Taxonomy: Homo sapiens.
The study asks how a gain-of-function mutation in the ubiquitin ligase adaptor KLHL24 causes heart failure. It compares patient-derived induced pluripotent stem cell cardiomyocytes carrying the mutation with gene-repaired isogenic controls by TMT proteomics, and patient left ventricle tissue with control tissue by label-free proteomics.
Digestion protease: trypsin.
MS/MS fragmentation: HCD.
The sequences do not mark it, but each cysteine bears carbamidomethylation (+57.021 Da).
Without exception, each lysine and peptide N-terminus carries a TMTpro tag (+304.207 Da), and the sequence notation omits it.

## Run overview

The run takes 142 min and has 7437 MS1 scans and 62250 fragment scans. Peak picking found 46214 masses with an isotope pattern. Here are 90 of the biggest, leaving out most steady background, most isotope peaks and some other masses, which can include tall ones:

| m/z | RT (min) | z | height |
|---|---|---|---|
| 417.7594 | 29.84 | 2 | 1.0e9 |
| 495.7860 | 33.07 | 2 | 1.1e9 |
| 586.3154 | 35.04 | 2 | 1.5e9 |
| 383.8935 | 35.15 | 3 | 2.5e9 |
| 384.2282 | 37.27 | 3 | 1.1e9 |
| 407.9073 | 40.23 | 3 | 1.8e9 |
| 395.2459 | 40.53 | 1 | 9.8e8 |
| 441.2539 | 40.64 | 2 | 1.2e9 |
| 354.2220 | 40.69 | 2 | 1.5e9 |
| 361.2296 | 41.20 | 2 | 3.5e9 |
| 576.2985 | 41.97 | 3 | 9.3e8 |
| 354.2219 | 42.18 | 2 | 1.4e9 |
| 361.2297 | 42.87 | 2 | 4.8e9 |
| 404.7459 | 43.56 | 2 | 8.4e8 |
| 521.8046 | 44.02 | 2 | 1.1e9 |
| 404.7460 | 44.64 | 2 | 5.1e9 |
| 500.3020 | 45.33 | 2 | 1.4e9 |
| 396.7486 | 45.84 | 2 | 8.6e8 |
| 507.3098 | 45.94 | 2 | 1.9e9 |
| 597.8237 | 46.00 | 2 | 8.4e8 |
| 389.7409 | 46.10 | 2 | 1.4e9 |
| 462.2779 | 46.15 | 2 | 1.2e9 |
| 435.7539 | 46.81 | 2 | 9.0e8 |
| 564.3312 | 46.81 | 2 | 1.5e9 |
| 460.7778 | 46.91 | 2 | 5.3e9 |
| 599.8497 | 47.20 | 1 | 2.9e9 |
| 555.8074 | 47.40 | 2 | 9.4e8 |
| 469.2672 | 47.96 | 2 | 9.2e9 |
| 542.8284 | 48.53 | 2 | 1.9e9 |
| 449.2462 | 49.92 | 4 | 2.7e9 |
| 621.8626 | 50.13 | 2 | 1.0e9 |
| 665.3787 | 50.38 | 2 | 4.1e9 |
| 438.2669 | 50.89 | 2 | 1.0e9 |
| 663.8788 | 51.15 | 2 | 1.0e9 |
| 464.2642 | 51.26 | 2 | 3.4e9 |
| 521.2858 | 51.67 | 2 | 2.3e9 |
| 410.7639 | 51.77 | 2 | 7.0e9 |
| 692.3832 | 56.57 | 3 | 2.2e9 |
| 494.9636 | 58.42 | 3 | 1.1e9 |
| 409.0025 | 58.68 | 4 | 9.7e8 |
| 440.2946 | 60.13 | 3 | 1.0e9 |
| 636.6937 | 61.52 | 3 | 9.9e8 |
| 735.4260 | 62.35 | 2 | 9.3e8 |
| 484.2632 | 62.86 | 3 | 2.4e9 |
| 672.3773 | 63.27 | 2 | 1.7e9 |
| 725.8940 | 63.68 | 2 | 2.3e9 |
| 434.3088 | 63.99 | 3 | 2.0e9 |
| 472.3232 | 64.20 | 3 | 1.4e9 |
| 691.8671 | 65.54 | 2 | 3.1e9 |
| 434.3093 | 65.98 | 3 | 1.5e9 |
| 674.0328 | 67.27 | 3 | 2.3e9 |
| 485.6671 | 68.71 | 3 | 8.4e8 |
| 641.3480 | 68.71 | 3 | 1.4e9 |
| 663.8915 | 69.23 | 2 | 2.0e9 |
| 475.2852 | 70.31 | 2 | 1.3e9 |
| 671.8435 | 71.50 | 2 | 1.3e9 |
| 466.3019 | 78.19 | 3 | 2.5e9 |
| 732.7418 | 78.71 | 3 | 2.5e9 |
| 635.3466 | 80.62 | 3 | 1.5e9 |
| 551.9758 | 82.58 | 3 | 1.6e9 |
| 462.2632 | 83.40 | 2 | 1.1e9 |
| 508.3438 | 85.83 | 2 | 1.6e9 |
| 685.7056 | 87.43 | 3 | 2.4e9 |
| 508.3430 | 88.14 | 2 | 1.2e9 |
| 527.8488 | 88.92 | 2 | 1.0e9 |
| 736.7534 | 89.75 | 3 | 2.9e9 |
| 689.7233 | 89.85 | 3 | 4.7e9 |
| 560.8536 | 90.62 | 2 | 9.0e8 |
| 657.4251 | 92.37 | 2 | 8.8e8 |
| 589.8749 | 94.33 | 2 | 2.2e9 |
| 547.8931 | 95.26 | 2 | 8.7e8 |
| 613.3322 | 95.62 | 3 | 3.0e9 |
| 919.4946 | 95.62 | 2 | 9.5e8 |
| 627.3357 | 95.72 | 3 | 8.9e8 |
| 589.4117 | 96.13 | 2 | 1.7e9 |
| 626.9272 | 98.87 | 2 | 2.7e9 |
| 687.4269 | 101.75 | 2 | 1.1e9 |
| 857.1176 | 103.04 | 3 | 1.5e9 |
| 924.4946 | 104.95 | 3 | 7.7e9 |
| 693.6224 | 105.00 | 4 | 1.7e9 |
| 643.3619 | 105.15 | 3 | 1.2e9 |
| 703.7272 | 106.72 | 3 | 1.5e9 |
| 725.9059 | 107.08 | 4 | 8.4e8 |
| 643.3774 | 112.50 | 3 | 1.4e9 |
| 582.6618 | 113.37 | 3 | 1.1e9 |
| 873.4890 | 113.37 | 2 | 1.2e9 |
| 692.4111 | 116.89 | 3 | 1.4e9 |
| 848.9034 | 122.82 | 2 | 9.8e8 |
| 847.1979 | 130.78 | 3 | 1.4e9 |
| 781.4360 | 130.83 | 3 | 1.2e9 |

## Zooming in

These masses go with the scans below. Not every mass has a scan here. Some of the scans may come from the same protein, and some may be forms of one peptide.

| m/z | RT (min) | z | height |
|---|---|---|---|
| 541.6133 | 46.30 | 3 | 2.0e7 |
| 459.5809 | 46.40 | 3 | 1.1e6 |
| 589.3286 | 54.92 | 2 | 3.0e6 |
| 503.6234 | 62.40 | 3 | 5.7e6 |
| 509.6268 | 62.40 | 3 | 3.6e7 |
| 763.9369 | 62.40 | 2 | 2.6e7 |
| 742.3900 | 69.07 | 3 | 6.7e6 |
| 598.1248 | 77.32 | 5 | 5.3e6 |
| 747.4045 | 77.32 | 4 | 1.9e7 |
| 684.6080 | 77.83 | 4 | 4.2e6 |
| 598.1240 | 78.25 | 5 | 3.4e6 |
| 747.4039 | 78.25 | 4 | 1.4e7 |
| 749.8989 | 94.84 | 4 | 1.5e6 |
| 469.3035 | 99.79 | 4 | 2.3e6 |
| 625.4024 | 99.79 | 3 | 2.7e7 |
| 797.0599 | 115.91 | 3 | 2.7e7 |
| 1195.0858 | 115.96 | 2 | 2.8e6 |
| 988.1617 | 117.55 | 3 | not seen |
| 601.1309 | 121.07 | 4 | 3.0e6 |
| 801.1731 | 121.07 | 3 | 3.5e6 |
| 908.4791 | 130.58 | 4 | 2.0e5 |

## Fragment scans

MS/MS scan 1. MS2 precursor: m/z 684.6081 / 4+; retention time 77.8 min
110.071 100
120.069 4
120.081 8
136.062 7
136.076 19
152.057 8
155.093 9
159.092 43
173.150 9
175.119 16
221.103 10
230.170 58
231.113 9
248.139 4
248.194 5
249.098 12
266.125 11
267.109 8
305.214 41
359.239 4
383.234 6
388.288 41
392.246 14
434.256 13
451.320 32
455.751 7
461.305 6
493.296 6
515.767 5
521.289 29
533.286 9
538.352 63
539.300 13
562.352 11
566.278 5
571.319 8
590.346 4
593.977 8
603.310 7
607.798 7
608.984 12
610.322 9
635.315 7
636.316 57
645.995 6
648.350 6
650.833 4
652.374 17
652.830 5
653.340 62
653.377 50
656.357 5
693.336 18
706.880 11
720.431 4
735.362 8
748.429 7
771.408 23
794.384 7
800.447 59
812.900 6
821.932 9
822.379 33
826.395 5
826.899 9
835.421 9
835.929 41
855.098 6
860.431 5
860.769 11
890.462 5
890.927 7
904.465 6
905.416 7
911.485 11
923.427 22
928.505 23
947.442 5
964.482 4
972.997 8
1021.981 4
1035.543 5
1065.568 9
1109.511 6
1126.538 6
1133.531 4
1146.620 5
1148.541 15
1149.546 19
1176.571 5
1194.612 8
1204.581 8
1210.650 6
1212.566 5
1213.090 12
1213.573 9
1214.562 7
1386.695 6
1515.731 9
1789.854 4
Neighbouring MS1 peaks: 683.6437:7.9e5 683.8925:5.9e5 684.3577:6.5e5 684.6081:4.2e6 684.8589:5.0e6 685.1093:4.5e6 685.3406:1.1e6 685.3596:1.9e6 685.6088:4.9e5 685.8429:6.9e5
Peak identities:
m/z 451.32: y1
m/z 538.35: y2
m/z 653.38: y3
m/z 800.45: y4
m/z 928.51: y5
m/z 1065.57: y6
m/z 533.29: y6 2+
m/z 1194.61: y7
m/z 392.25: b1
m/z 521.29: b2
m/z 636.32: b3
m/z 693.34: b4
m/z 822.38: b5
m/z 923.43: b6
m/z 1109.51: b7
m/z 771.41: b8 2+
m/z 835.93: b9 2+
m/z 904.47: b10 2+
m/z 603.31: b10 3+
m/z 646.00: b11 3+
m/z 911.49: y5-NH3
m/z 455.75: y5-H2O 2+
m/z 905.42: b6-H2O
m/z 493.30: a2
m/z 794.38: a5
m/z 249.10: internal-EH-H2O
m/z 266.13: internal-HQ
m/z 267.11: internal-EH
m/z 562.35: internal-KE
m/z 720.43: internal-TWK
m/z 748.43: internal-WKE
m/z 110.07: Imm-H
m/z 120.08: Imm-F
m/z 159.09: Imm-W
m/z 305.21: tag ion
Top candidate: SEN[Deamidated]GETWKEHQFDSK (99%)

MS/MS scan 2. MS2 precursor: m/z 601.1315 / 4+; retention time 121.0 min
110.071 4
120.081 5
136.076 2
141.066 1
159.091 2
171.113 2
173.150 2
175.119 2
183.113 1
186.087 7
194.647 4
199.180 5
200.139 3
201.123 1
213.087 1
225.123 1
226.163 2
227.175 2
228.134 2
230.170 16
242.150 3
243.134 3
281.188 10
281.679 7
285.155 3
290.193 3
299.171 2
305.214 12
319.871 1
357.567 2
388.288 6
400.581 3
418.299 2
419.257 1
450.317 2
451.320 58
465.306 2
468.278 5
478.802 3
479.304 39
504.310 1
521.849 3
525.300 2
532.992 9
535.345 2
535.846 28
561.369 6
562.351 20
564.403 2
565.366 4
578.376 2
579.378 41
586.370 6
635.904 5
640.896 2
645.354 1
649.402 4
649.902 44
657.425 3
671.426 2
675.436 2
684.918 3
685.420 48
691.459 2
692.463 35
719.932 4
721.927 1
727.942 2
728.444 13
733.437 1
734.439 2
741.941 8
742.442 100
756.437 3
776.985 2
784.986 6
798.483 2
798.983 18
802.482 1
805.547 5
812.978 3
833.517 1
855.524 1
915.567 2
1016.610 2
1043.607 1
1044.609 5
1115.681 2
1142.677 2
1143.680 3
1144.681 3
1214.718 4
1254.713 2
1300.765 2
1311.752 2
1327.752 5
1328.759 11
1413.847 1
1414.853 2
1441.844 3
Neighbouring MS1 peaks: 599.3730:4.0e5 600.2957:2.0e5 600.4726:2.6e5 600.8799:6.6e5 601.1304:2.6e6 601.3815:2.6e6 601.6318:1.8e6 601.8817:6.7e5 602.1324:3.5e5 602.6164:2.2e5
Peak identities:
m/z 451.32: y1
m/z 226.16: y1 2+
m/z 579.38: y2
m/z 290.19: y2 2+
m/z 692.46: y3
m/z 805.55: y4
m/z 468.28: b1
m/z 525.30: b2
m/z 479.30: b3 2+
m/z 535.85: b4 2+
m/z 649.90: b6 2+
m/z 685.42: b7 2+
m/z 742.44: b8 2+
m/z 798.98: b9 2+
m/z 855.52: b10 2+
m/z 561.37: y2-H2O
m/z 562.35: y2-NH3
m/z 281.68: y2-NH3 2+
m/z 675.44: y3-NH3
m/z 640.90: b6-H2O 2+
m/z 733.44: b8-H2O 2+
m/z 171.11: internal-VA
m/z 186.09: internal-AN
m/z 199.18: internal-LL-CO
m/z 200.14: internal-NL-CO
m/z 225.12: internal-LE-H2O
m/z 227.18: internal-LL
m/z 228.13: internal-NL
m/z 242.15: internal-LQ
m/z 243.13: internal-LE
m/z 285.16: internal-VAN
m/z 299.17: internal-ANL
m/z 136.08: Imm-Y
m/z 305.21: tag ion
Top candidate: YGKLEVANLLLQK (99%)

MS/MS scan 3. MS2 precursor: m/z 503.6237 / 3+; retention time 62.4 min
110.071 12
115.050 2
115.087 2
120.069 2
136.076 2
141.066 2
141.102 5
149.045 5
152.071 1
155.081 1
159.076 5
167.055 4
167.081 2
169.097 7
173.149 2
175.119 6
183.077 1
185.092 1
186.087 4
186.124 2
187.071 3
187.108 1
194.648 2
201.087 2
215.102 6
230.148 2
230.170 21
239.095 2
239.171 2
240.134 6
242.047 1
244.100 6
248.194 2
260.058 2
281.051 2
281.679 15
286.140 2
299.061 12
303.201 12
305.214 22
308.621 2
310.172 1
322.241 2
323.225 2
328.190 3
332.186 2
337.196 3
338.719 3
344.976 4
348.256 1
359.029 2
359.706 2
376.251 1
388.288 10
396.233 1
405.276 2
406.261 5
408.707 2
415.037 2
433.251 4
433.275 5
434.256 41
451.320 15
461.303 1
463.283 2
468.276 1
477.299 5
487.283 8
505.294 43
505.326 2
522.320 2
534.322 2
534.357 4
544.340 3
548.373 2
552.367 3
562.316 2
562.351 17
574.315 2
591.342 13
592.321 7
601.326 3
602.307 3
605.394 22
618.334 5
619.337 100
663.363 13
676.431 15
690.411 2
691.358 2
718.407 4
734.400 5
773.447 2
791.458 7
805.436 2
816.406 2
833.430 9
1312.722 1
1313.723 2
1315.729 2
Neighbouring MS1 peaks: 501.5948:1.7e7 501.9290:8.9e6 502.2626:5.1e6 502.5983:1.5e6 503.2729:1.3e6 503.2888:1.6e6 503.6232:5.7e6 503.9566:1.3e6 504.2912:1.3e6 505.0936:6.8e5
Peak identities:
m/z 451.32: y1
m/z 534.36: y2
m/z 605.39: y3
m/z 303.20: y3 2+
m/z 676.43: y4
m/z 338.72: y4 2+
m/z 791.46: y5
m/z 396.23: y5 2+
m/z 434.26: b1
m/z 505.29: b2
m/z 619.34: b3
m/z 718.41: b4
m/z 833.43: b5
m/z 773.45: y5-H2O
m/z 487.28: b2-H2O
m/z 601.33: b3-H2O
m/z 602.31: b3-NH3
m/z 816.41: b5-NH3
m/z 406.26: a1
m/z 477.30: a2
m/z 591.34: a3
m/z 690.41: a4
m/z 805.44: a5
m/z 155.08: internal-AT[Dehydrated]
m/z 159.08: internal-DA-CO
m/z 186.09: internal-AN
m/z 187.07: internal-DA
m/z 187.11: internal-VD-CO
m/z 215.10: internal-VD
m/z 286.14: internal-VDA
m/z 305.21: tag ion
Top candidate: EANVDAAT[Dehydrated]K (70%)

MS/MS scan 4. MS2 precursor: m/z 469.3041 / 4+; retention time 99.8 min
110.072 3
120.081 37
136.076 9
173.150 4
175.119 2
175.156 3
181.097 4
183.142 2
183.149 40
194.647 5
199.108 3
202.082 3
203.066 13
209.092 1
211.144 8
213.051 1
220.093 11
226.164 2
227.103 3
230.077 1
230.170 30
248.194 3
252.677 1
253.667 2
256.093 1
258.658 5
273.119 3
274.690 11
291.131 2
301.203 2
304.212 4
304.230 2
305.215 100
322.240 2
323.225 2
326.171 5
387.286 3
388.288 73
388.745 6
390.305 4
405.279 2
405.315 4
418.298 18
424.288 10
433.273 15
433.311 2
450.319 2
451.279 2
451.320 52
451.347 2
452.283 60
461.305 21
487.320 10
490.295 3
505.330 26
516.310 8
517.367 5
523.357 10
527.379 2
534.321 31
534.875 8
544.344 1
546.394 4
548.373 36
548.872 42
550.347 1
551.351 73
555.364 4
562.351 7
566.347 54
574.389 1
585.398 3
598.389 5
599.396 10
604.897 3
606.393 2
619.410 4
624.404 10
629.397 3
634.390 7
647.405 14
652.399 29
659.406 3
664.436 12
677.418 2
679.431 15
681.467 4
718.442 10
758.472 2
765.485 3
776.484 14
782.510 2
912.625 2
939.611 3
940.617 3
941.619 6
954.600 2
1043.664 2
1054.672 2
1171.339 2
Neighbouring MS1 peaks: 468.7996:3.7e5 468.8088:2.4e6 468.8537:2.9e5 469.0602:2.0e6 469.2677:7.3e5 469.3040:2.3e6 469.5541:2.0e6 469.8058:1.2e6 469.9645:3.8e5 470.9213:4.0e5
Peak identities:
m/z 451.32: y1
m/z 226.16: y1 2+
m/z 548.37: y2
m/z 274.69: y2 2+
m/z 677.42: y3
m/z 555.36: y4 2+
m/z 418.30: b1
m/z 505.33: b2
m/z 652.40: b3
m/z 765.49: b4
m/z 599.40: b5 2+
m/z 433.31: y1-H2O
m/z 659.41: y3-H2O
m/z 487.32: b2-H2O
m/z 634.39: b3-H2O
m/z 390.31: a1
m/z 624.40: a3
m/z 120.08: Imm-F
m/z 305.22: tag ion
Top candidate: LSFLKEPK (99%)

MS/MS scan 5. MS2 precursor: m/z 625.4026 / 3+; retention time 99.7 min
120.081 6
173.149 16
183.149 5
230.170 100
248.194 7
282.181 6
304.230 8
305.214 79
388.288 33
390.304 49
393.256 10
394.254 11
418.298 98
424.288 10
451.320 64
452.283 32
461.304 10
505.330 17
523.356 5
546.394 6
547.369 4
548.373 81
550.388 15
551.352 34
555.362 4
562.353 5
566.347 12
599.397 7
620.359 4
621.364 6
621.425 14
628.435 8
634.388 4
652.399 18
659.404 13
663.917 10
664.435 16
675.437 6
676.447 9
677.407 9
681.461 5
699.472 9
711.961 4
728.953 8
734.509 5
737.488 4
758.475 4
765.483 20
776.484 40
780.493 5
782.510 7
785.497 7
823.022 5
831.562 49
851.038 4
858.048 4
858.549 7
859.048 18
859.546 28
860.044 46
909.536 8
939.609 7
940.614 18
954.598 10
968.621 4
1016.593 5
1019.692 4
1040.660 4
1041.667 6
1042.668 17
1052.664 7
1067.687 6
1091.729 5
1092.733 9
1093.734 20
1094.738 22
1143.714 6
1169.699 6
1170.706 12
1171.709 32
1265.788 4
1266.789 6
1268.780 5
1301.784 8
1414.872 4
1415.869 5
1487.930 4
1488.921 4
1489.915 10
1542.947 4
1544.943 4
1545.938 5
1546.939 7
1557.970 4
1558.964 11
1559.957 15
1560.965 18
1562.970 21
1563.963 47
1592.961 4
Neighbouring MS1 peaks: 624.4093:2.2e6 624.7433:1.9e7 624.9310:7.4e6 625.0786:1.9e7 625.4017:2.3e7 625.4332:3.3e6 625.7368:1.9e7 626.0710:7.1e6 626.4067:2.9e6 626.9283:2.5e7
The same neutral mass as scan 4, at another charge and at about the same time. Recurring here: scan 4's b1, b2, b3, b4, b5 2+, y1, y2 and y4 2+.
Peak identities:
m/z 451.32: y1
m/z 548.37: y2
m/z 555.36: y4 2+
m/z 728.95: y7 2+
m/z 418.30: b1
m/z 505.33: b2
m/z 652.40: b3
m/z 765.48: b4
m/z 599.40: b5 2+
m/z 663.92: b6 2+
m/z 659.40: y3-H2O
m/z 634.39: b3-H2O
m/z 390.30: a1
m/z 737.49: a4
m/z 675.44: internal-LKE
m/z 780.49: internal-SFLK
m/z 120.08: Imm-F
m/z 305.21: tag ion
Top candidate: LSFLKEPK (99%)

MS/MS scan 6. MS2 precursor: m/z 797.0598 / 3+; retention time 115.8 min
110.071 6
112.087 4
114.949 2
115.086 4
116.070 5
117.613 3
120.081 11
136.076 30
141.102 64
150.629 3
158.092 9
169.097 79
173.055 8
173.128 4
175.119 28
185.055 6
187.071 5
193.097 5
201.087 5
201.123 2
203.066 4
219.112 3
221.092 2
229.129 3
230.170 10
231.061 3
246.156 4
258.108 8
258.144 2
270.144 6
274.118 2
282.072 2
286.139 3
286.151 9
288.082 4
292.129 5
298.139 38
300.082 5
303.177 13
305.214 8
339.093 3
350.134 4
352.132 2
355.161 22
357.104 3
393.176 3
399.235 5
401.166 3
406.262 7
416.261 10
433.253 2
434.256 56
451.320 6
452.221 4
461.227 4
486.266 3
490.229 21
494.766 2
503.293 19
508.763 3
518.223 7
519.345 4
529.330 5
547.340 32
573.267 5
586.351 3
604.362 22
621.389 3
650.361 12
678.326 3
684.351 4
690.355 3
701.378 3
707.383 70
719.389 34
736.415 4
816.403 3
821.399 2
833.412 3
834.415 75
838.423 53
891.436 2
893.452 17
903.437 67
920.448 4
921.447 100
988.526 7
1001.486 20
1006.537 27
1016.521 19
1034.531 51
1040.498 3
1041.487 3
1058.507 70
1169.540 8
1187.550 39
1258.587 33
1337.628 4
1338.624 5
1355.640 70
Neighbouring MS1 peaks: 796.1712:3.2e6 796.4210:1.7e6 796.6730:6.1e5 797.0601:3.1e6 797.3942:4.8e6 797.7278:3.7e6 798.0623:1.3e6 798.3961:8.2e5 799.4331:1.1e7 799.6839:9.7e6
Peak identities:
m/z 175.12: y1
m/z 246.16: y2
m/z 303.18: y3
m/z 416.26: y4
m/z 503.29: y5
m/z 650.36: y6
m/z 707.38: y7
m/z 838.42: y8
m/z 1001.49: y9
m/z 1058.51: y10
m/z 1187.55: y11
m/z 1258.59: y12
m/z 1355.64: y13
m/z 678.33: y13 2+
m/z 434.26: b1
m/z 547.34: b2
m/z 604.36: b3
m/z 719.39: b4
m/z 834.42: b5
m/z 921.45: b6
m/z 1034.53: b7
m/z 158.09: y1-NH3
m/z 229.13: y2-NH3
m/z 286.15: y3-NH3
m/z 399.24: y4-NH3
m/z 486.27: y5-NH3
m/z 690.36: y7-NH3
m/z 821.40: y8-NH3
m/z 1040.50: y10-H2O
m/z 1041.49: y10-NH3
m/z 1169.54: y11-H2O
m/z 1337.63: y13-H2O
m/z 1338.62: y13-NH3
m/z 529.33: b2-H2O
m/z 586.35: b3-H2O
m/z 701.38: b4-H2O
m/z 816.40: b5-H2O
m/z 903.44: b6-H2O
m/z 1016.52: b7-H2O
m/z 406.26: a1
m/z 519.35: a2
m/z 893.45: a6
m/z 1006.54: a7
m/z 141.10: internal-PA-CO
m/z 169.10: internal-PA
m/z 173.06: internal-GD
m/z 173.13: internal-SL-CO
m/z 185.06: internal-DS-H2O
m/z 187.07: internal-EG
m/z 193.10: internal-GY-CO
m/z 201.09: internal-AE
m/z 201.12: internal-SL
m/z 203.07: internal-DS
m/z 221.09: internal-GY
m/z 231.06: internal-DD
m/z 258.11: internal-AEG
m/z 258.14: internal-SLG
m/z 274.12: internal-GFS-H2O
m/z 286.14: internal-LGD
m/z 288.08: internal-GDD
m/z 292.13: internal-GFS
m/z 298.14: internal-PAE
m/z 350.13: internal-EGY
m/z 352.13: internal-GYM
m/z 355.16: internal-PAEG
m/z 401.17: internal-LGDD
m/z 518.22: internal-PAEGY
m/z 112.09: Imm-R-NH3
m/z 120.08: Imm-F
m/z 136.08: Imm-Y
m/z 305.21: tag ion
Top candidate: ELGDDSLPAEGYMGFSLGAR (99%)

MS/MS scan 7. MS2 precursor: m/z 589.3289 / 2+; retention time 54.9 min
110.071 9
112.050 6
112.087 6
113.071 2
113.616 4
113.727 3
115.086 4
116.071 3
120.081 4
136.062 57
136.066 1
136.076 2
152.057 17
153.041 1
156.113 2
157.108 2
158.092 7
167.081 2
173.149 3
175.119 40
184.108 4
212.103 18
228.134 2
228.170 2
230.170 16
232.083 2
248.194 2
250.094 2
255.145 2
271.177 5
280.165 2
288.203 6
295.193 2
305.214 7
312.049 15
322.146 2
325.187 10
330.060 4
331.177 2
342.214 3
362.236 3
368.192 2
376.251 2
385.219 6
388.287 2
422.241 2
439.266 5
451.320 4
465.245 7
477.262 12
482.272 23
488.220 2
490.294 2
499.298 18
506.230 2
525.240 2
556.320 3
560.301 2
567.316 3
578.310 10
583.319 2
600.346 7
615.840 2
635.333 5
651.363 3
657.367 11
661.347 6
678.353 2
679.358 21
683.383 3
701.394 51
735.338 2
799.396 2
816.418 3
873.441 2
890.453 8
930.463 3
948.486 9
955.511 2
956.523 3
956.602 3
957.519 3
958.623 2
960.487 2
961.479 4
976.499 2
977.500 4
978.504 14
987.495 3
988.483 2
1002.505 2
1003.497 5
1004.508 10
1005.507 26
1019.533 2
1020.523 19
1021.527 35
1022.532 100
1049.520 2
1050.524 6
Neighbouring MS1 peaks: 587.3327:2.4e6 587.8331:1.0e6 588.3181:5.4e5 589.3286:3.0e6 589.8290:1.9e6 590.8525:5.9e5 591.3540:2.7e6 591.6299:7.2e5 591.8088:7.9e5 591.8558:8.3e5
Peak identities:
m/z 175.12: y1
m/z 288.20: y2
m/z 499.30: y4
m/z 600.35: y5
m/z 701.39: y6
m/z 816.42: y7
m/z 362.24: b1
m/z 477.26: b2
m/z 578.31: b3
m/z 679.36: b4
m/z 890.45: b6
m/z 157.11: y1-H2O
m/z 158.09: y1-NH3
m/z 271.18: y2-NH3
m/z 385.22: y3-NH3
m/z 482.27: y4-NH3
m/z 583.32: y5-NH3
m/z 683.38: y6-H2O
m/z 799.40: y7-NH3
m/z 560.30: b3-H2O
m/z 661.35: b4-H2O
m/z 651.36: a4
m/z 325.19: internal-PNL
m/z 112.09: Imm-R-NH3
m/z 305.21: tag ion
Top candidate: GDTTPNLR (99%)

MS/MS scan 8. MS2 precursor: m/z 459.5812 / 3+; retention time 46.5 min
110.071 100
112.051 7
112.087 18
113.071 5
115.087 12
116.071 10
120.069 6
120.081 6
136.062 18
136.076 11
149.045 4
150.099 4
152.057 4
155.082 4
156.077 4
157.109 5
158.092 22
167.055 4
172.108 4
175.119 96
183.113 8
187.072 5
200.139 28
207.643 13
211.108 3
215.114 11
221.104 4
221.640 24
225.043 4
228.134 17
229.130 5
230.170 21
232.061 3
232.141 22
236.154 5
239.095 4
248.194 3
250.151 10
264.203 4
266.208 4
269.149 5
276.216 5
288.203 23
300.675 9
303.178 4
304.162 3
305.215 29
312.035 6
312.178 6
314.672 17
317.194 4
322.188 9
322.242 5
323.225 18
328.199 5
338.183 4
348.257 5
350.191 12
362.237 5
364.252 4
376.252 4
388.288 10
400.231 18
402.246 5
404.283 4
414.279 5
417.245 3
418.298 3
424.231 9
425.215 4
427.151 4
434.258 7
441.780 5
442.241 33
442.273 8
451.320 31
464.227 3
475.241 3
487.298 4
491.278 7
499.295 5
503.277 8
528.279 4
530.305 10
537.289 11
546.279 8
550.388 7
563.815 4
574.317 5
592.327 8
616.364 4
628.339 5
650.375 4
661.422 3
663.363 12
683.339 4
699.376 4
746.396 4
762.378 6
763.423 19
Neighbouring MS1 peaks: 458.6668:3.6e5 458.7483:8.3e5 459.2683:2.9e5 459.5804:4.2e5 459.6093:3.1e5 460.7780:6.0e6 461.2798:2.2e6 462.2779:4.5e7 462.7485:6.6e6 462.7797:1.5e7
Peak identities:
m/z 175.12: y1
m/z 317.19: y3
m/z 464.23: y4
m/z 362.24: b1
m/z 491.28: b2
m/z 592.33: b3
m/z 663.36: b4
m/z 157.11: y1-H2O
m/z 158.09: y1-NH3
m/z 229.13: y2-NH3
m/z 400.23: y4-CH4SO
m/z 537.29: y5-CH4SO
m/z 650.38: y6-CH4SO
m/z 574.32: b3-H2O
m/z 322.19: internal-ALH
m/z 110.07: Imm-H
m/z 112.09: Imm-R-NH3
m/z 305.22: tag ion
Top candidate: GETALHM[Oxidation]AAR (70%)

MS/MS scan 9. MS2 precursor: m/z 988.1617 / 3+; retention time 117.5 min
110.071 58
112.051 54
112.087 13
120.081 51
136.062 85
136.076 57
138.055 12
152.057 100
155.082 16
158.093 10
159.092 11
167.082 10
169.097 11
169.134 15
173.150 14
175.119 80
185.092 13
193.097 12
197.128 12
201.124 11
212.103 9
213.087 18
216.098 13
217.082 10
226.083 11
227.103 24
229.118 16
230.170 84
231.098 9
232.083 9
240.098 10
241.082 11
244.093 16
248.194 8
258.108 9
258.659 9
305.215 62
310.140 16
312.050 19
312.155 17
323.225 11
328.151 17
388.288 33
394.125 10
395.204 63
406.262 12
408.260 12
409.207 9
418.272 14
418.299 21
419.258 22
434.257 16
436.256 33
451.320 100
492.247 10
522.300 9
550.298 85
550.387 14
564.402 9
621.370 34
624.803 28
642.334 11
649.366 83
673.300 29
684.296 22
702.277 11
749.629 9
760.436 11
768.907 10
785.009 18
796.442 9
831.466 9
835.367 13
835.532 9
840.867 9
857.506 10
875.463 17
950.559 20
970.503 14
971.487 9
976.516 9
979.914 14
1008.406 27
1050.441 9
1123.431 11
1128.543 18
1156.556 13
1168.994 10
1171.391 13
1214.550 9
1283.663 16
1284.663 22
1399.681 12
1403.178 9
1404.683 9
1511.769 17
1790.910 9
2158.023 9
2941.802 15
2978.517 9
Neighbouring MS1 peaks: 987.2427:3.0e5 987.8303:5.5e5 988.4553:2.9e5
Peak identities:
m/z 451.32: y1
m/z 835.53: y4
m/z 418.27: y4 2+
m/z 950.56: y5
m/z 1283.66: y8
m/z 642.33: y8 2+
m/z 1511.77: y10
m/z 1156.56: y17 2+
m/z 436.26: b1
m/z 550.30: b2
m/z 649.37: b3
m/z 875.46: b5
m/z 976.52: b6
m/z 408.26: a1
m/z 522.30: a2
m/z 621.37: a3
m/z 310.14: internal-PET-H2O
m/z 328.15: internal-PET
m/z 702.28: internal-PETMNE
m/z 112.09: Imm-R-NH3
m/z 305.22: tag ion
m/z 1284.66: y8 isotope
Top candidate: MNVPETMNEVLDMSDDEVRK with an M+2 precursor (98%)

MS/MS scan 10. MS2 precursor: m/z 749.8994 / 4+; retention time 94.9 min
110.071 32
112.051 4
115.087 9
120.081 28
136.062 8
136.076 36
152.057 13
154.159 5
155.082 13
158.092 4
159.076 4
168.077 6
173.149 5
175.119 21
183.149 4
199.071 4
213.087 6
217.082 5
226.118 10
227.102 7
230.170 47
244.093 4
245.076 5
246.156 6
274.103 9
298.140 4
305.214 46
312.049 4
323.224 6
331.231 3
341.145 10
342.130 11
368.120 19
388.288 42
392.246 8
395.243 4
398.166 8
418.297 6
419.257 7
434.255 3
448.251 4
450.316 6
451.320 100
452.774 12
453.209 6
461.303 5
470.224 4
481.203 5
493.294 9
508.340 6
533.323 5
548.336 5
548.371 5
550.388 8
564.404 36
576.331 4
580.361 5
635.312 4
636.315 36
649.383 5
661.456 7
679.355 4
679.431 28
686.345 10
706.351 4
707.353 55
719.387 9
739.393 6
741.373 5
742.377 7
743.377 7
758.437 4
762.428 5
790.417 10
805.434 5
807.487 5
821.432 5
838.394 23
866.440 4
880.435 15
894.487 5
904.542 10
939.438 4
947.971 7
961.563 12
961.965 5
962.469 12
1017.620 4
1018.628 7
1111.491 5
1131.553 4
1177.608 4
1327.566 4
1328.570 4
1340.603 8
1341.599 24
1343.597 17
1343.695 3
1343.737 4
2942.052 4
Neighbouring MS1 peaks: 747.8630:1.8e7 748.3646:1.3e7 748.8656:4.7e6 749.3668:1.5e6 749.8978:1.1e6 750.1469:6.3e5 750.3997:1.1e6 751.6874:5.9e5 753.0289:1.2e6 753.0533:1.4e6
Peak identities:
m/z 451.32: y1
m/z 564.40: y2
m/z 679.43: y3
m/z 807.49: y4
m/z 904.54: y5
m/z 452.77: y5 2+
m/z 961.56: y6
m/z 392.25: b1
m/z 636.32: b3
m/z 707.35: b4
m/z 838.39: b5
m/z 939.44: b6
m/z 1111.49: b8
m/z 1327.57: b10
m/z 880.44: b11 2+
m/z 961.97: b12 2+
m/z 395.24: y4-H2O 2+
m/z 493.29: a2
m/z 679.36: a4
m/z 274.10: internal-TGD
m/z 341.15: internal-PQD
m/z 398.17: internal-GPQD
m/z 649.38: internal-TDK
m/z 136.08: Imm-Y
m/z 305.21: tag ion
m/z 962.47: b12 2+ isotope
m/z 1328.57: b10 isotope
Top candidate: SEDAMTGDTDKYLGPQDLK (99%)

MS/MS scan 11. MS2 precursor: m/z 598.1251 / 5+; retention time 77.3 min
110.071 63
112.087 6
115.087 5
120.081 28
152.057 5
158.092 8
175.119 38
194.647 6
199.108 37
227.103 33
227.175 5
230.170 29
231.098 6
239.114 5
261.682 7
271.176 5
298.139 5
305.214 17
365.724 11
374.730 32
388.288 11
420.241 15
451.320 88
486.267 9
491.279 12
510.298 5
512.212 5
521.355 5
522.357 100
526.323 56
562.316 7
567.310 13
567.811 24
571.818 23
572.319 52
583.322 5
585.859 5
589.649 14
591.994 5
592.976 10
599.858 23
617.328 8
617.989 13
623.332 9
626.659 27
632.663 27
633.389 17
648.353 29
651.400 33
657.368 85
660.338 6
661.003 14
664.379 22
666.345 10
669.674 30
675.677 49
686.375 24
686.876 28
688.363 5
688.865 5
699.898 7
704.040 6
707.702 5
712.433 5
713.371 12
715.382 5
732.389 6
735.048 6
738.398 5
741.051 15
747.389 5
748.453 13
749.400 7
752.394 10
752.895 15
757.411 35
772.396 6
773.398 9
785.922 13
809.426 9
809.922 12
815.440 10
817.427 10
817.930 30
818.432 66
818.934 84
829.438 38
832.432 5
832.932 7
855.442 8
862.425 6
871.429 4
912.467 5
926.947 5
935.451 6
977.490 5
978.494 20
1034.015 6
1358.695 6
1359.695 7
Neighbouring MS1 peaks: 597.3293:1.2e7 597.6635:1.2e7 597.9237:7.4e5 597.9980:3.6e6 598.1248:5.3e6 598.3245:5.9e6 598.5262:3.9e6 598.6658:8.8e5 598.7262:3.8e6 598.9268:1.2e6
Peak identities:
m/z 451.32: y1
m/z 522.36: y2
m/z 261.68: y2 2+
m/z 651.40: y3
m/z 748.45: y4
m/z 374.73: y4 2+
m/z 491.28: b2
m/z 562.32: b3
m/z 526.32: b5 2+
m/z 599.86: b6 2+
m/z 664.38: b7 2+
m/z 699.90: b8 2+
m/z 757.41: b9 2+
m/z 785.92: b10 2+
m/z 829.44: b11 2+
m/z 632.66: b13 3+
m/z 675.68: b14 3+
m/z 713.37: b15 3+
m/z 633.39: y3-H2O
m/z 365.72: y4-H2O 2+
m/z 298.14: internal-PEA
m/z 110.07: Imm-H
m/z 120.08: Imm-F
m/z 305.21: tag ion
Top candidate: GEAGKFEAN[Deamidated]GSHTEITPEAK (99%)

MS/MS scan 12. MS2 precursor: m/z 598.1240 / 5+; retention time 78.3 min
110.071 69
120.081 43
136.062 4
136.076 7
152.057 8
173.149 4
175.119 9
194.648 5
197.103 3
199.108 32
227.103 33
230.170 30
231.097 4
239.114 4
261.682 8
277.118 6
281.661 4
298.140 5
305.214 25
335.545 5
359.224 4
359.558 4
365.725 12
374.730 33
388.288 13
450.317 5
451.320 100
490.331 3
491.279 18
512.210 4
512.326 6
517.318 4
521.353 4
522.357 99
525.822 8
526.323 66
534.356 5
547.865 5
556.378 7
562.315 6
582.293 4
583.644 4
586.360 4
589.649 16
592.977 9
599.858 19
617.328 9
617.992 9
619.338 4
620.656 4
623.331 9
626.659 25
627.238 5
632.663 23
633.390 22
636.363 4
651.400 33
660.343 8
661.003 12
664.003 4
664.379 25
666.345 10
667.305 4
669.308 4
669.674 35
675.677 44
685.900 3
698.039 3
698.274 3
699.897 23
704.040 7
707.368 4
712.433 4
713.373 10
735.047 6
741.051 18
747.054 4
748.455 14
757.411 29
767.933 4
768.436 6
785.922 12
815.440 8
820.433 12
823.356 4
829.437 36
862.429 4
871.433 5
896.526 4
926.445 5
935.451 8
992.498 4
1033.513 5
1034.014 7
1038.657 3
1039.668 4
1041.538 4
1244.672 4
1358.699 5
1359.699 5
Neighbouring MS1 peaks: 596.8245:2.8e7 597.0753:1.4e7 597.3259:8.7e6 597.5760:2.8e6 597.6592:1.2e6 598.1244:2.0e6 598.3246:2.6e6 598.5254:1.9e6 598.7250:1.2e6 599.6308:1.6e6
The same precursor as scan 11. Shared peaks include that scan's b14 3+, b15 3+, y1, y2, y2 2+, y3, y4 and y4 2+.
Peak identities:
m/z 451.32: y1
m/z 522.36: y2
m/z 261.68: y2 2+
m/z 651.40: y3
m/z 748.46: y4
m/z 374.73: y4 2+
m/z 491.28: b2
m/z 562.32: b3
m/z 619.34: b4
m/z 526.32: b5 2+
m/z 599.86: b6 2+
m/z 664.38: b7 2+
m/z 699.90: b8 2+
m/z 757.41: b9 2+
m/z 785.92: b10 2+
m/z 829.44: b11 2+
m/z 632.66: b13 3+
m/z 675.68: b14 3+
m/z 713.37: b15 3+
m/z 747.05: b16 3+
m/z 633.39: y3-H2O
m/z 365.73: y4-H2O 2+
m/z 517.32: b5-H2O 2+
m/z 820.43: b11-H2O 2+
m/z 199.11: internal-TP
m/z 227.10: internal-PE
m/z 231.10: internal-TE
m/z 239.11: internal-HT
m/z 277.12: internal-FE
m/z 298.14: internal-PEA
m/z 490.33: internal-GK
m/z 110.07: Imm-H
m/z 120.08: Imm-F
m/z 305.21: tag ion
Top candidate: GEAGKFEAN[Deamidated]GSHTEITPEAK (99%)

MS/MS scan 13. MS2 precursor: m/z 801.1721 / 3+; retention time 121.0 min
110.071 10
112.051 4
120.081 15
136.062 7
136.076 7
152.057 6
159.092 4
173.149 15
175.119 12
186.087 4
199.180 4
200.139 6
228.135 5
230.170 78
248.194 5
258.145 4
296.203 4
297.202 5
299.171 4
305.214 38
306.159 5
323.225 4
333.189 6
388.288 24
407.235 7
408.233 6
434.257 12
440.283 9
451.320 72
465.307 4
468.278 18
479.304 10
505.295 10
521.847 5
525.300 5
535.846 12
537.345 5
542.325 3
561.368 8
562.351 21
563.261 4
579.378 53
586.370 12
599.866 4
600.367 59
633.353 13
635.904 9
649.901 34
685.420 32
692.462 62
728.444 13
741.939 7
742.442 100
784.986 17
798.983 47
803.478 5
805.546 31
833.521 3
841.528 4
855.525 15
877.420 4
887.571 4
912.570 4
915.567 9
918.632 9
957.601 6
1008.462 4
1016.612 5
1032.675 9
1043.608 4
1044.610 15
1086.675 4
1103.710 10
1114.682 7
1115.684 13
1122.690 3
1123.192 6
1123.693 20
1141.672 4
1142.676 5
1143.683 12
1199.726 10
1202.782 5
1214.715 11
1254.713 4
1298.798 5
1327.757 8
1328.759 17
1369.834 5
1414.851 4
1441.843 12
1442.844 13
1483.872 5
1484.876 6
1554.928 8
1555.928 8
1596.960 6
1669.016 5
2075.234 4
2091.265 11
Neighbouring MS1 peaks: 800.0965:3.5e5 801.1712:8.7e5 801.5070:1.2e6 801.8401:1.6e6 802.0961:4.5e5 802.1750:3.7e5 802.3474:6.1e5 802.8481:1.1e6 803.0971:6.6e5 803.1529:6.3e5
The same neutral mass as scan 2, at another charge and at about the same time. Recurring here: scan 2's b7 2+, b8 2+, b9 2+, b10 2+, y1, y2, y3 and y4.
Peak identities:
m/z 451.32: y1
m/z 579.38: y2
m/z 692.46: y3
m/z 805.55: y4
m/z 918.63: y5
m/z 1032.68: y6
m/z 1103.71: y7
m/z 1202.78: y8
m/z 468.28: b1
m/z 525.30: b2
m/z 957.60: b3
m/z 479.30: b3 2+
m/z 535.85: b4 2+
m/z 1199.73: b5
m/z 600.37: b5 2+
m/z 1298.80: b6
m/z 649.90: b6 2+
m/z 1369.83: b7
m/z 685.42: b7 2+
m/z 1483.87: b8
m/z 742.44: b8 2+
m/z 1596.96: b9
m/z 798.98: b9 2+
m/z 855.53: b10 2+
m/z 561.37: y2-H2O
m/z 562.35: y2-NH3
m/z 1086.68: y7-NH3
m/z 440.28: a1
m/z 186.09: internal-AN
m/z 200.14: internal-NL-CO
m/z 228.14: internal-NL
m/z 299.17: internal-ANL
m/z 136.08: Imm-Y
m/z 305.21: tag ion
m/z 1484.88: b8 isotope
Top candidate: YGKLEVANLLLQK (99%)

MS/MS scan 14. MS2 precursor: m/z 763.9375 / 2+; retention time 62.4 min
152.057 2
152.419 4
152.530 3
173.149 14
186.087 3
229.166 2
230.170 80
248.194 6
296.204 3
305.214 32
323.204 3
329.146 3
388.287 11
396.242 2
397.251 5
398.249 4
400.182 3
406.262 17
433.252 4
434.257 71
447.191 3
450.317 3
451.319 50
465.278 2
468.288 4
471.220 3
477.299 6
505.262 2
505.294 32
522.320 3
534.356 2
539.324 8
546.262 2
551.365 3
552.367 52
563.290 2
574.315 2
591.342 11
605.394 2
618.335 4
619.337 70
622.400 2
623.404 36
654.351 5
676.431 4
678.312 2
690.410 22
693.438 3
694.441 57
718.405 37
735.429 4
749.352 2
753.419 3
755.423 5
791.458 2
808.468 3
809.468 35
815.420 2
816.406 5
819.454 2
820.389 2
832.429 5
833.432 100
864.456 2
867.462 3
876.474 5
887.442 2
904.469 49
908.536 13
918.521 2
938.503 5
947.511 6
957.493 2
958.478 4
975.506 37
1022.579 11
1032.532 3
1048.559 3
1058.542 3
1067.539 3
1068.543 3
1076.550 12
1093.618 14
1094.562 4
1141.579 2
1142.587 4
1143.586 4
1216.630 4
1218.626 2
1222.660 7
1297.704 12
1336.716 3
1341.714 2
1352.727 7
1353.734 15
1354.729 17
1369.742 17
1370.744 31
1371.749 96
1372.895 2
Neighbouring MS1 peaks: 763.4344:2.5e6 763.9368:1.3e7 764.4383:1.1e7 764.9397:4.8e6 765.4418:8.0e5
Peak identities:
m/z 451.32: y1
m/z 552.37: y2
m/z 623.40: y3
m/z 694.44: y4
m/z 809.47: y5
m/z 908.54: y6
m/z 1022.58: y7
m/z 1093.62: y8
m/z 434.26: b1
m/z 505.29: b2
m/z 619.34: b3
m/z 718.41: b4
m/z 833.43: b5
m/z 904.47: b6
m/z 975.51: b7
m/z 1076.55: b8
m/z 534.36: y2-H2O
m/z 605.39: y3-H2O
m/z 676.43: y4-H2O
m/z 791.46: y5-H2O
m/z 815.42: b5-H2O
m/z 816.41: b5-NH3
m/z 887.44: b6-NH3
m/z 957.49: b7-H2O
m/z 958.48: b7-NH3
m/z 1058.54: b8-H2O
m/z 406.26: a1
m/z 477.30: a2
m/z 591.34: a3
m/z 690.41: a4
m/z 876.47: a6
m/z 947.51: a7
m/z 1048.56: a8
m/z 755.42: parent-NH3 2+
m/z 186.09: internal-AN
m/z 329.15: internal-NVD
m/z 400.18: internal-ANVD
m/z 305.21: tag ion
Top candidate: EANVDAATK (99%)

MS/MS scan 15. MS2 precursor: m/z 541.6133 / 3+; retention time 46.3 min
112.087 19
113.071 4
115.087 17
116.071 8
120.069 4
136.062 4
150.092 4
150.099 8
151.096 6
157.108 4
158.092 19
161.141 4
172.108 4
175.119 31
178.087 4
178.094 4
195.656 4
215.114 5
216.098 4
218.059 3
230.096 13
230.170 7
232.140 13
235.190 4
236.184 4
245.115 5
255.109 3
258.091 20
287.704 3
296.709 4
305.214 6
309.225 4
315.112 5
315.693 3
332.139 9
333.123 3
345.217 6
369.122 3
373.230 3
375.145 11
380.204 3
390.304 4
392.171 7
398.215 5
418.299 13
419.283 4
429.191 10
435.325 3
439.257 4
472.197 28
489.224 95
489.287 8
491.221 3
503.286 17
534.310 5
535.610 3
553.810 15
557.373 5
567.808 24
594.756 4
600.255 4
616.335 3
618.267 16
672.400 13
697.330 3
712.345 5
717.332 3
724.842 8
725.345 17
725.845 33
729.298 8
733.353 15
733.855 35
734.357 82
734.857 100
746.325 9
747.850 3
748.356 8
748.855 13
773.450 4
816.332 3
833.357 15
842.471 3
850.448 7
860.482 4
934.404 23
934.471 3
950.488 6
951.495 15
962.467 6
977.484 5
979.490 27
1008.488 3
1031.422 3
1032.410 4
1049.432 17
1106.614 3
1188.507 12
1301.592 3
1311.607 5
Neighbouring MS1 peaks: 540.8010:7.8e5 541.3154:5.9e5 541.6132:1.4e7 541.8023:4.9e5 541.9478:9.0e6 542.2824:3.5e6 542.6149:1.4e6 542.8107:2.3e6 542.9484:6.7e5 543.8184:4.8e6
Peak identities:
m/z 175.12: y1
m/z 232.14: y2
m/z 392.17: y3
m/z 489.22: y4
m/z 245.12: y4 2+
m/z 618.27: y5
m/z 746.33: y6
m/z 833.36: y7
m/z 934.40: y8
m/z 1049.43: y9
m/z 418.30: b1
m/z 287.70: b2 2+
m/z 345.22: b3 2+
m/z 439.26: b5 2+
m/z 503.29: b6 2+
m/z 567.81: b7 2+
m/z 616.34: b8 2+
m/z 157.11: y1-H2O
m/z 158.09: y1-NH3
m/z 215.11: y2-NH3
m/z 375.15: y3-NH3
m/z 472.20: y4-NH3
m/z 600.26: y5-H2O
m/z 729.30: y6-NH3
m/z 816.33: y7-NH3
m/z 1031.42: y9-H2O
m/z 1032.41: y9-NH3
m/z 1188.51: y10-NH3
m/z 594.76: y10-NH3 2+
m/z 557.37: b2-NH3
m/z 672.40: b3-NH3
m/z 773.45: b4-NH3
m/z 860.48: b5-NH3
m/z 390.30: a1
m/z 535.61: parent-H2O 3+
m/z 315.11: internal-PCG
m/z 112.09: Imm-R-NH3
m/z 305.21: tag ion
Top candidate: IRDTSQEPCGR (99%)

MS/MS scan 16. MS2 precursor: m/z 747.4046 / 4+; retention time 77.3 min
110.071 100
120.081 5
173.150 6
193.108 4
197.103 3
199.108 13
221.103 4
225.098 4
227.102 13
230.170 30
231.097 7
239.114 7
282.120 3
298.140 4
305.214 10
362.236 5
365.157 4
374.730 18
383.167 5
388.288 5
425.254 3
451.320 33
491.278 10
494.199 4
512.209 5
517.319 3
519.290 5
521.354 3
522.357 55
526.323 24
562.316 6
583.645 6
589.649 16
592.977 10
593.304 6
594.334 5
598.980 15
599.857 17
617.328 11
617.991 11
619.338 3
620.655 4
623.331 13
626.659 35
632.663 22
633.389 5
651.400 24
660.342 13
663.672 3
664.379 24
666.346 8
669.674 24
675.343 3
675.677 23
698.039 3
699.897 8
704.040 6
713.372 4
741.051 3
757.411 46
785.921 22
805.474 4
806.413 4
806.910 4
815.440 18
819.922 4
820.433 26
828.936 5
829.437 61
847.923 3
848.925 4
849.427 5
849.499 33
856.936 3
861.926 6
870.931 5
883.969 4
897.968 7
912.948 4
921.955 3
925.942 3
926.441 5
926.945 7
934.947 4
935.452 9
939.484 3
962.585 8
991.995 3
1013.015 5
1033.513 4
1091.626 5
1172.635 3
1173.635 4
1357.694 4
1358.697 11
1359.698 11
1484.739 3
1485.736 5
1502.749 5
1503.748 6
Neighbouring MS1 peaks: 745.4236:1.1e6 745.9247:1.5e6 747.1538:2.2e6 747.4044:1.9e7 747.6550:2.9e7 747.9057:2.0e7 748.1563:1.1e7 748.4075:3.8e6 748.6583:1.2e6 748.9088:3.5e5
Same neutral mass as scan 11, at another charge and at about the same time. The peaks in common include scan 11's b11 2+, b13 3+, b14 3+, b15 3+, y1, y2, y3 and y4 2+.
Peak identities:
m/z 451.32: y1
m/z 522.36: y2
m/z 651.40: y3
m/z 374.73: y4 2+
m/z 849.50: y5
m/z 425.25: y5 2+
m/z 962.59: y6
m/z 1091.63: y7
m/z 362.24: b1
m/z 491.28: b2
m/z 562.32: b3
m/z 619.34: b4
m/z 526.32: b5 2+
m/z 599.86: b6 2+
m/z 664.38: b7 2+
m/z 699.90: b8 2+
m/z 757.41: b9 2+
m/z 785.92: b10 2+
m/z 829.44: b11 2+
m/z 897.97: b12 2+
m/z 598.98: b12 3+
m/z 632.66: b13 3+
m/z 1013.02: b14 2+
m/z 675.68: b14 3+
m/z 713.37: b15 3+
m/z 633.39: y3-H2O
m/z 517.32: b5-H2O 2+
m/z 820.43: b11-H2O 2+
m/z 939.48: b13-H2O 2+
m/z 197.10: internal-SH-CO
m/z 199.11: internal-TP
m/z 221.10: internal-HT-H2O
m/z 225.10: internal-SH
m/z 227.10: internal-PE
m/z 231.10: internal-TE
m/z 239.11: internal-HT
m/z 282.12: internal-GSH
m/z 298.14: internal-PEA
m/z 383.17: internal-GSHT
m/z 110.07: Imm-H
m/z 120.08: Imm-F
m/z 305.21: tag ion
Top candidate: GEAGKFEAN[Deamidated]GSHTEITPEAK (99%)

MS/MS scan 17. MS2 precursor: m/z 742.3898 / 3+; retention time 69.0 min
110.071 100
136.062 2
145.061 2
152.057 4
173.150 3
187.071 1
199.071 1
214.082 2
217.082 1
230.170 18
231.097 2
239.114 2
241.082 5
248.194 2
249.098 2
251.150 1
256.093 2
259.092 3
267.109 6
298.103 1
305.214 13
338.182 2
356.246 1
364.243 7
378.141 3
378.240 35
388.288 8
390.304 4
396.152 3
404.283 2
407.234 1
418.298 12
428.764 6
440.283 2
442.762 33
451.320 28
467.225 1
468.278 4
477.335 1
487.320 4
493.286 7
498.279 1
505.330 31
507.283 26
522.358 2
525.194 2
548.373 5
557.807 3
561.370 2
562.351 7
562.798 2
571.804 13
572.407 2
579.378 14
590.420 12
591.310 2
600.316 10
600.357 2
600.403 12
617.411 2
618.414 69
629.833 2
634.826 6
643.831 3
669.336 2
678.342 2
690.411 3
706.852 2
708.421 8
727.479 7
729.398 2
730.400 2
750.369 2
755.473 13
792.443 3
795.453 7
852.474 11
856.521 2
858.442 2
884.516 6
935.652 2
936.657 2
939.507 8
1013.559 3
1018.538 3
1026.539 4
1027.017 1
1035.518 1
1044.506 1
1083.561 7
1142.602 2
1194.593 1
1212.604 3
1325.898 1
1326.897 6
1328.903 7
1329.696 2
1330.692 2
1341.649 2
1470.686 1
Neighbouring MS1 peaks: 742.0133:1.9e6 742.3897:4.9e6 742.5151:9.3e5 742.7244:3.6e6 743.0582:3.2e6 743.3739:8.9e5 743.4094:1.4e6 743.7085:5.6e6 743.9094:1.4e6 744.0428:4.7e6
Peak identities:
m/z 451.32: y1
m/z 579.38: y2
m/z 708.42: y3
m/z 795.45: y4
m/z 852.47: y5
m/z 939.51: y6
m/z 1026.54: y7
m/z 1083.56: y8
m/z 1212.60: y9
m/z 1341.65: y10
m/z 1470.69: y11
m/z 418.30: b1
m/z 505.33: b2
m/z 618.41: b3
m/z 755.47: b4
m/z 378.24: b4 2+
m/z 884.52: b5
m/z 442.76: b5 2+
m/z 1013.56: b6
m/z 507.28: b6 2+
m/z 1142.60: b7
m/z 571.80: b7 2+
m/z 600.32: b8 2+
m/z 643.83: b9 2+
m/z 561.37: y2-H2O
m/z 562.35: y2-NH3
m/z 690.41: y3-H2O
m/z 1194.59: y9-H2O
m/z 487.32: b2-H2O
m/z 600.40: b3-H2O
m/z 498.28: b6-H2O 2+
m/z 562.80: b7-H2O 2+
m/z 591.31: b8-H2O 2+
m/z 634.83: b9-H2O 2+
m/z 678.34: b10-H2O 2+
m/z 706.85: b11-H2O 2+
m/z 750.37: b12-H2O 2+
m/z 390.30: a1
m/z 477.34: a2
m/z 590.42: a3
m/z 727.48: a4
m/z 856.52: a5
m/z 145.06: internal-GS
m/z 187.07: internal-EG
m/z 199.07: internal-SE-H2O
m/z 217.08: internal-SE
m/z 231.10: internal-EE-CO
m/z 239.11: internal-HE-CO
m/z 241.08: internal-EE-H2O
m/z 249.10: internal-HE-H2O
m/z 251.15: internal-LH
m/z 259.09: internal-EE
m/z 267.11: internal-HE
m/z 338.18: internal-SLH
m/z 378.14: internal-HEE-H2O
m/z 396.15: internal-HEE
m/z 467.23: internal-SLHE
m/z 525.19: internal-HEEE
m/z 110.07: Imm-H
m/z 305.21: tag ion
Top candidate: LSLHEEEGSSGSEQK (99%)

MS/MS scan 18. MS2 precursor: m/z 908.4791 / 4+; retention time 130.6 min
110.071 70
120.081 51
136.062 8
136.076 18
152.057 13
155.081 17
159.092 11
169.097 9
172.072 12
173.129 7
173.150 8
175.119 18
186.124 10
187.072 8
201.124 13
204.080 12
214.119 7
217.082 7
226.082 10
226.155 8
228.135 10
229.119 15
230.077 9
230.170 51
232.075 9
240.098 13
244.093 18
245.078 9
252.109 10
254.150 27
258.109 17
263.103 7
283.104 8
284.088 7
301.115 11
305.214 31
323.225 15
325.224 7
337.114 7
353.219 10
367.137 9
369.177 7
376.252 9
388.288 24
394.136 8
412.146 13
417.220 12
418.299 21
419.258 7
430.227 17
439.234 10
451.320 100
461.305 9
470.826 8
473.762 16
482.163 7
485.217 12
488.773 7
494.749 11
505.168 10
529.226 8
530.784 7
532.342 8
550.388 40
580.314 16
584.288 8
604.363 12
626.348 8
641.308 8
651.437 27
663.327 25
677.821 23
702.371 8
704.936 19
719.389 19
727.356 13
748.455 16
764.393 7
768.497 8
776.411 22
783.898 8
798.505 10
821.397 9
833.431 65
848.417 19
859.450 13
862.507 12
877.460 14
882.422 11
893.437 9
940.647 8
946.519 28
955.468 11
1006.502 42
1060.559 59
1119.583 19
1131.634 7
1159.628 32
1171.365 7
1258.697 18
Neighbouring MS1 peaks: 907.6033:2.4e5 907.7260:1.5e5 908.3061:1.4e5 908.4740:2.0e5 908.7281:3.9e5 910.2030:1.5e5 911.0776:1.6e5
Peak identities:
m/z 451.32: y1
m/z 940.65: y3
m/z 470.83: y3 2+
m/z 704.94: y7 2+
m/z 748.46: y8 2+
m/z 862.51: y10 2+
m/z 419.26: b1
m/z 663.33: b3
m/z 776.41: b4
m/z 877.46: b5
m/z 1006.50: b6
m/z 1119.58: b7
m/z 859.45: b5-H2O
m/z 305.21: tag ion
Top candidate: NEDLTELLNGMDEELDSPEELGKK (90%)

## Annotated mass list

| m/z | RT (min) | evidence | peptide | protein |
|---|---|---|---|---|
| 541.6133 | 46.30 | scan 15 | IRDTSQEPCGR | ANK3 |
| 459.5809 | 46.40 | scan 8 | GETALHM[Oxidation]AAR (uncertain) | ANK3 (or a close relative), if the peptide is right |
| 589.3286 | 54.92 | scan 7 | GDTTPNLR | ANK3 |
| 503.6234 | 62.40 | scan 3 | EANVDAAT[Dehydrated]K (uncertain) | ANK3, if the peptide is right |
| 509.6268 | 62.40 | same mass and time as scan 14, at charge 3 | EANVDAATK | ANK3 |
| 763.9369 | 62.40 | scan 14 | EANVDAATK | ANK3 |
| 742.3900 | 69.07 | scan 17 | LSLHEEEGSSGSEQK | ANK3 |
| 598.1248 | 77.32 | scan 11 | GEAGKFEAN[Deamidated]GSHTEITPEAK | ANK3 |
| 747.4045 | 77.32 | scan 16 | GEAGKFEAN[Deamidated]GSHTEITPEAK | ANK3 |
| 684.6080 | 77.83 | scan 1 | SEN[Deamidated]GETWKEHQFDSK | ANK3 |
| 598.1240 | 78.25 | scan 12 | GEAGKFEAN[Deamidated]GSHTEITPEAK | ANK3 |
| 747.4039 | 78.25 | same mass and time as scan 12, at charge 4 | GEAGKFEAN[Deamidated]GSHTEITPEAK | ANK3 |
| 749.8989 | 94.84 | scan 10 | SEDAMTGDTDKYLGPQDLK | a variant or close relative of ANK3 |
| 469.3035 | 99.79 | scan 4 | LSFLKEPK | ANK3 |
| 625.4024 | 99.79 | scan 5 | LSFLKEPK | ANK3 |
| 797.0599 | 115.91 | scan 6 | ELGDDSLPAEGYMGFSLGAR | ANK3 |
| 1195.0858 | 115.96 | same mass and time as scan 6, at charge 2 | ELGDDSLPAEGYMGFSLGAR | ANK3 |
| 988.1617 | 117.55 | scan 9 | MNVPETMNEVLDMSDDEVRK with an M+2 precursor | ANK3 |
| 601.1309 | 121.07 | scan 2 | YGKLEVANLLLQK | ANK3 |
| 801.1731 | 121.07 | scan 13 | YGKLEVANLLLQK | ANK3 |
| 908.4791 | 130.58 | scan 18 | NEDLTELLNGMDEELDSPEELGKK | ANK3 |

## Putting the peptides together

- Scans 1, 2, 4, 5, 6, 7, 9, 10, 11, 12, 13, 14, 15, 16, 17 and 18: 12 peptides of Ankyrin-3 (ANK3, Q12955) or of its close relatives. Scans 3 and 8 may belong here too.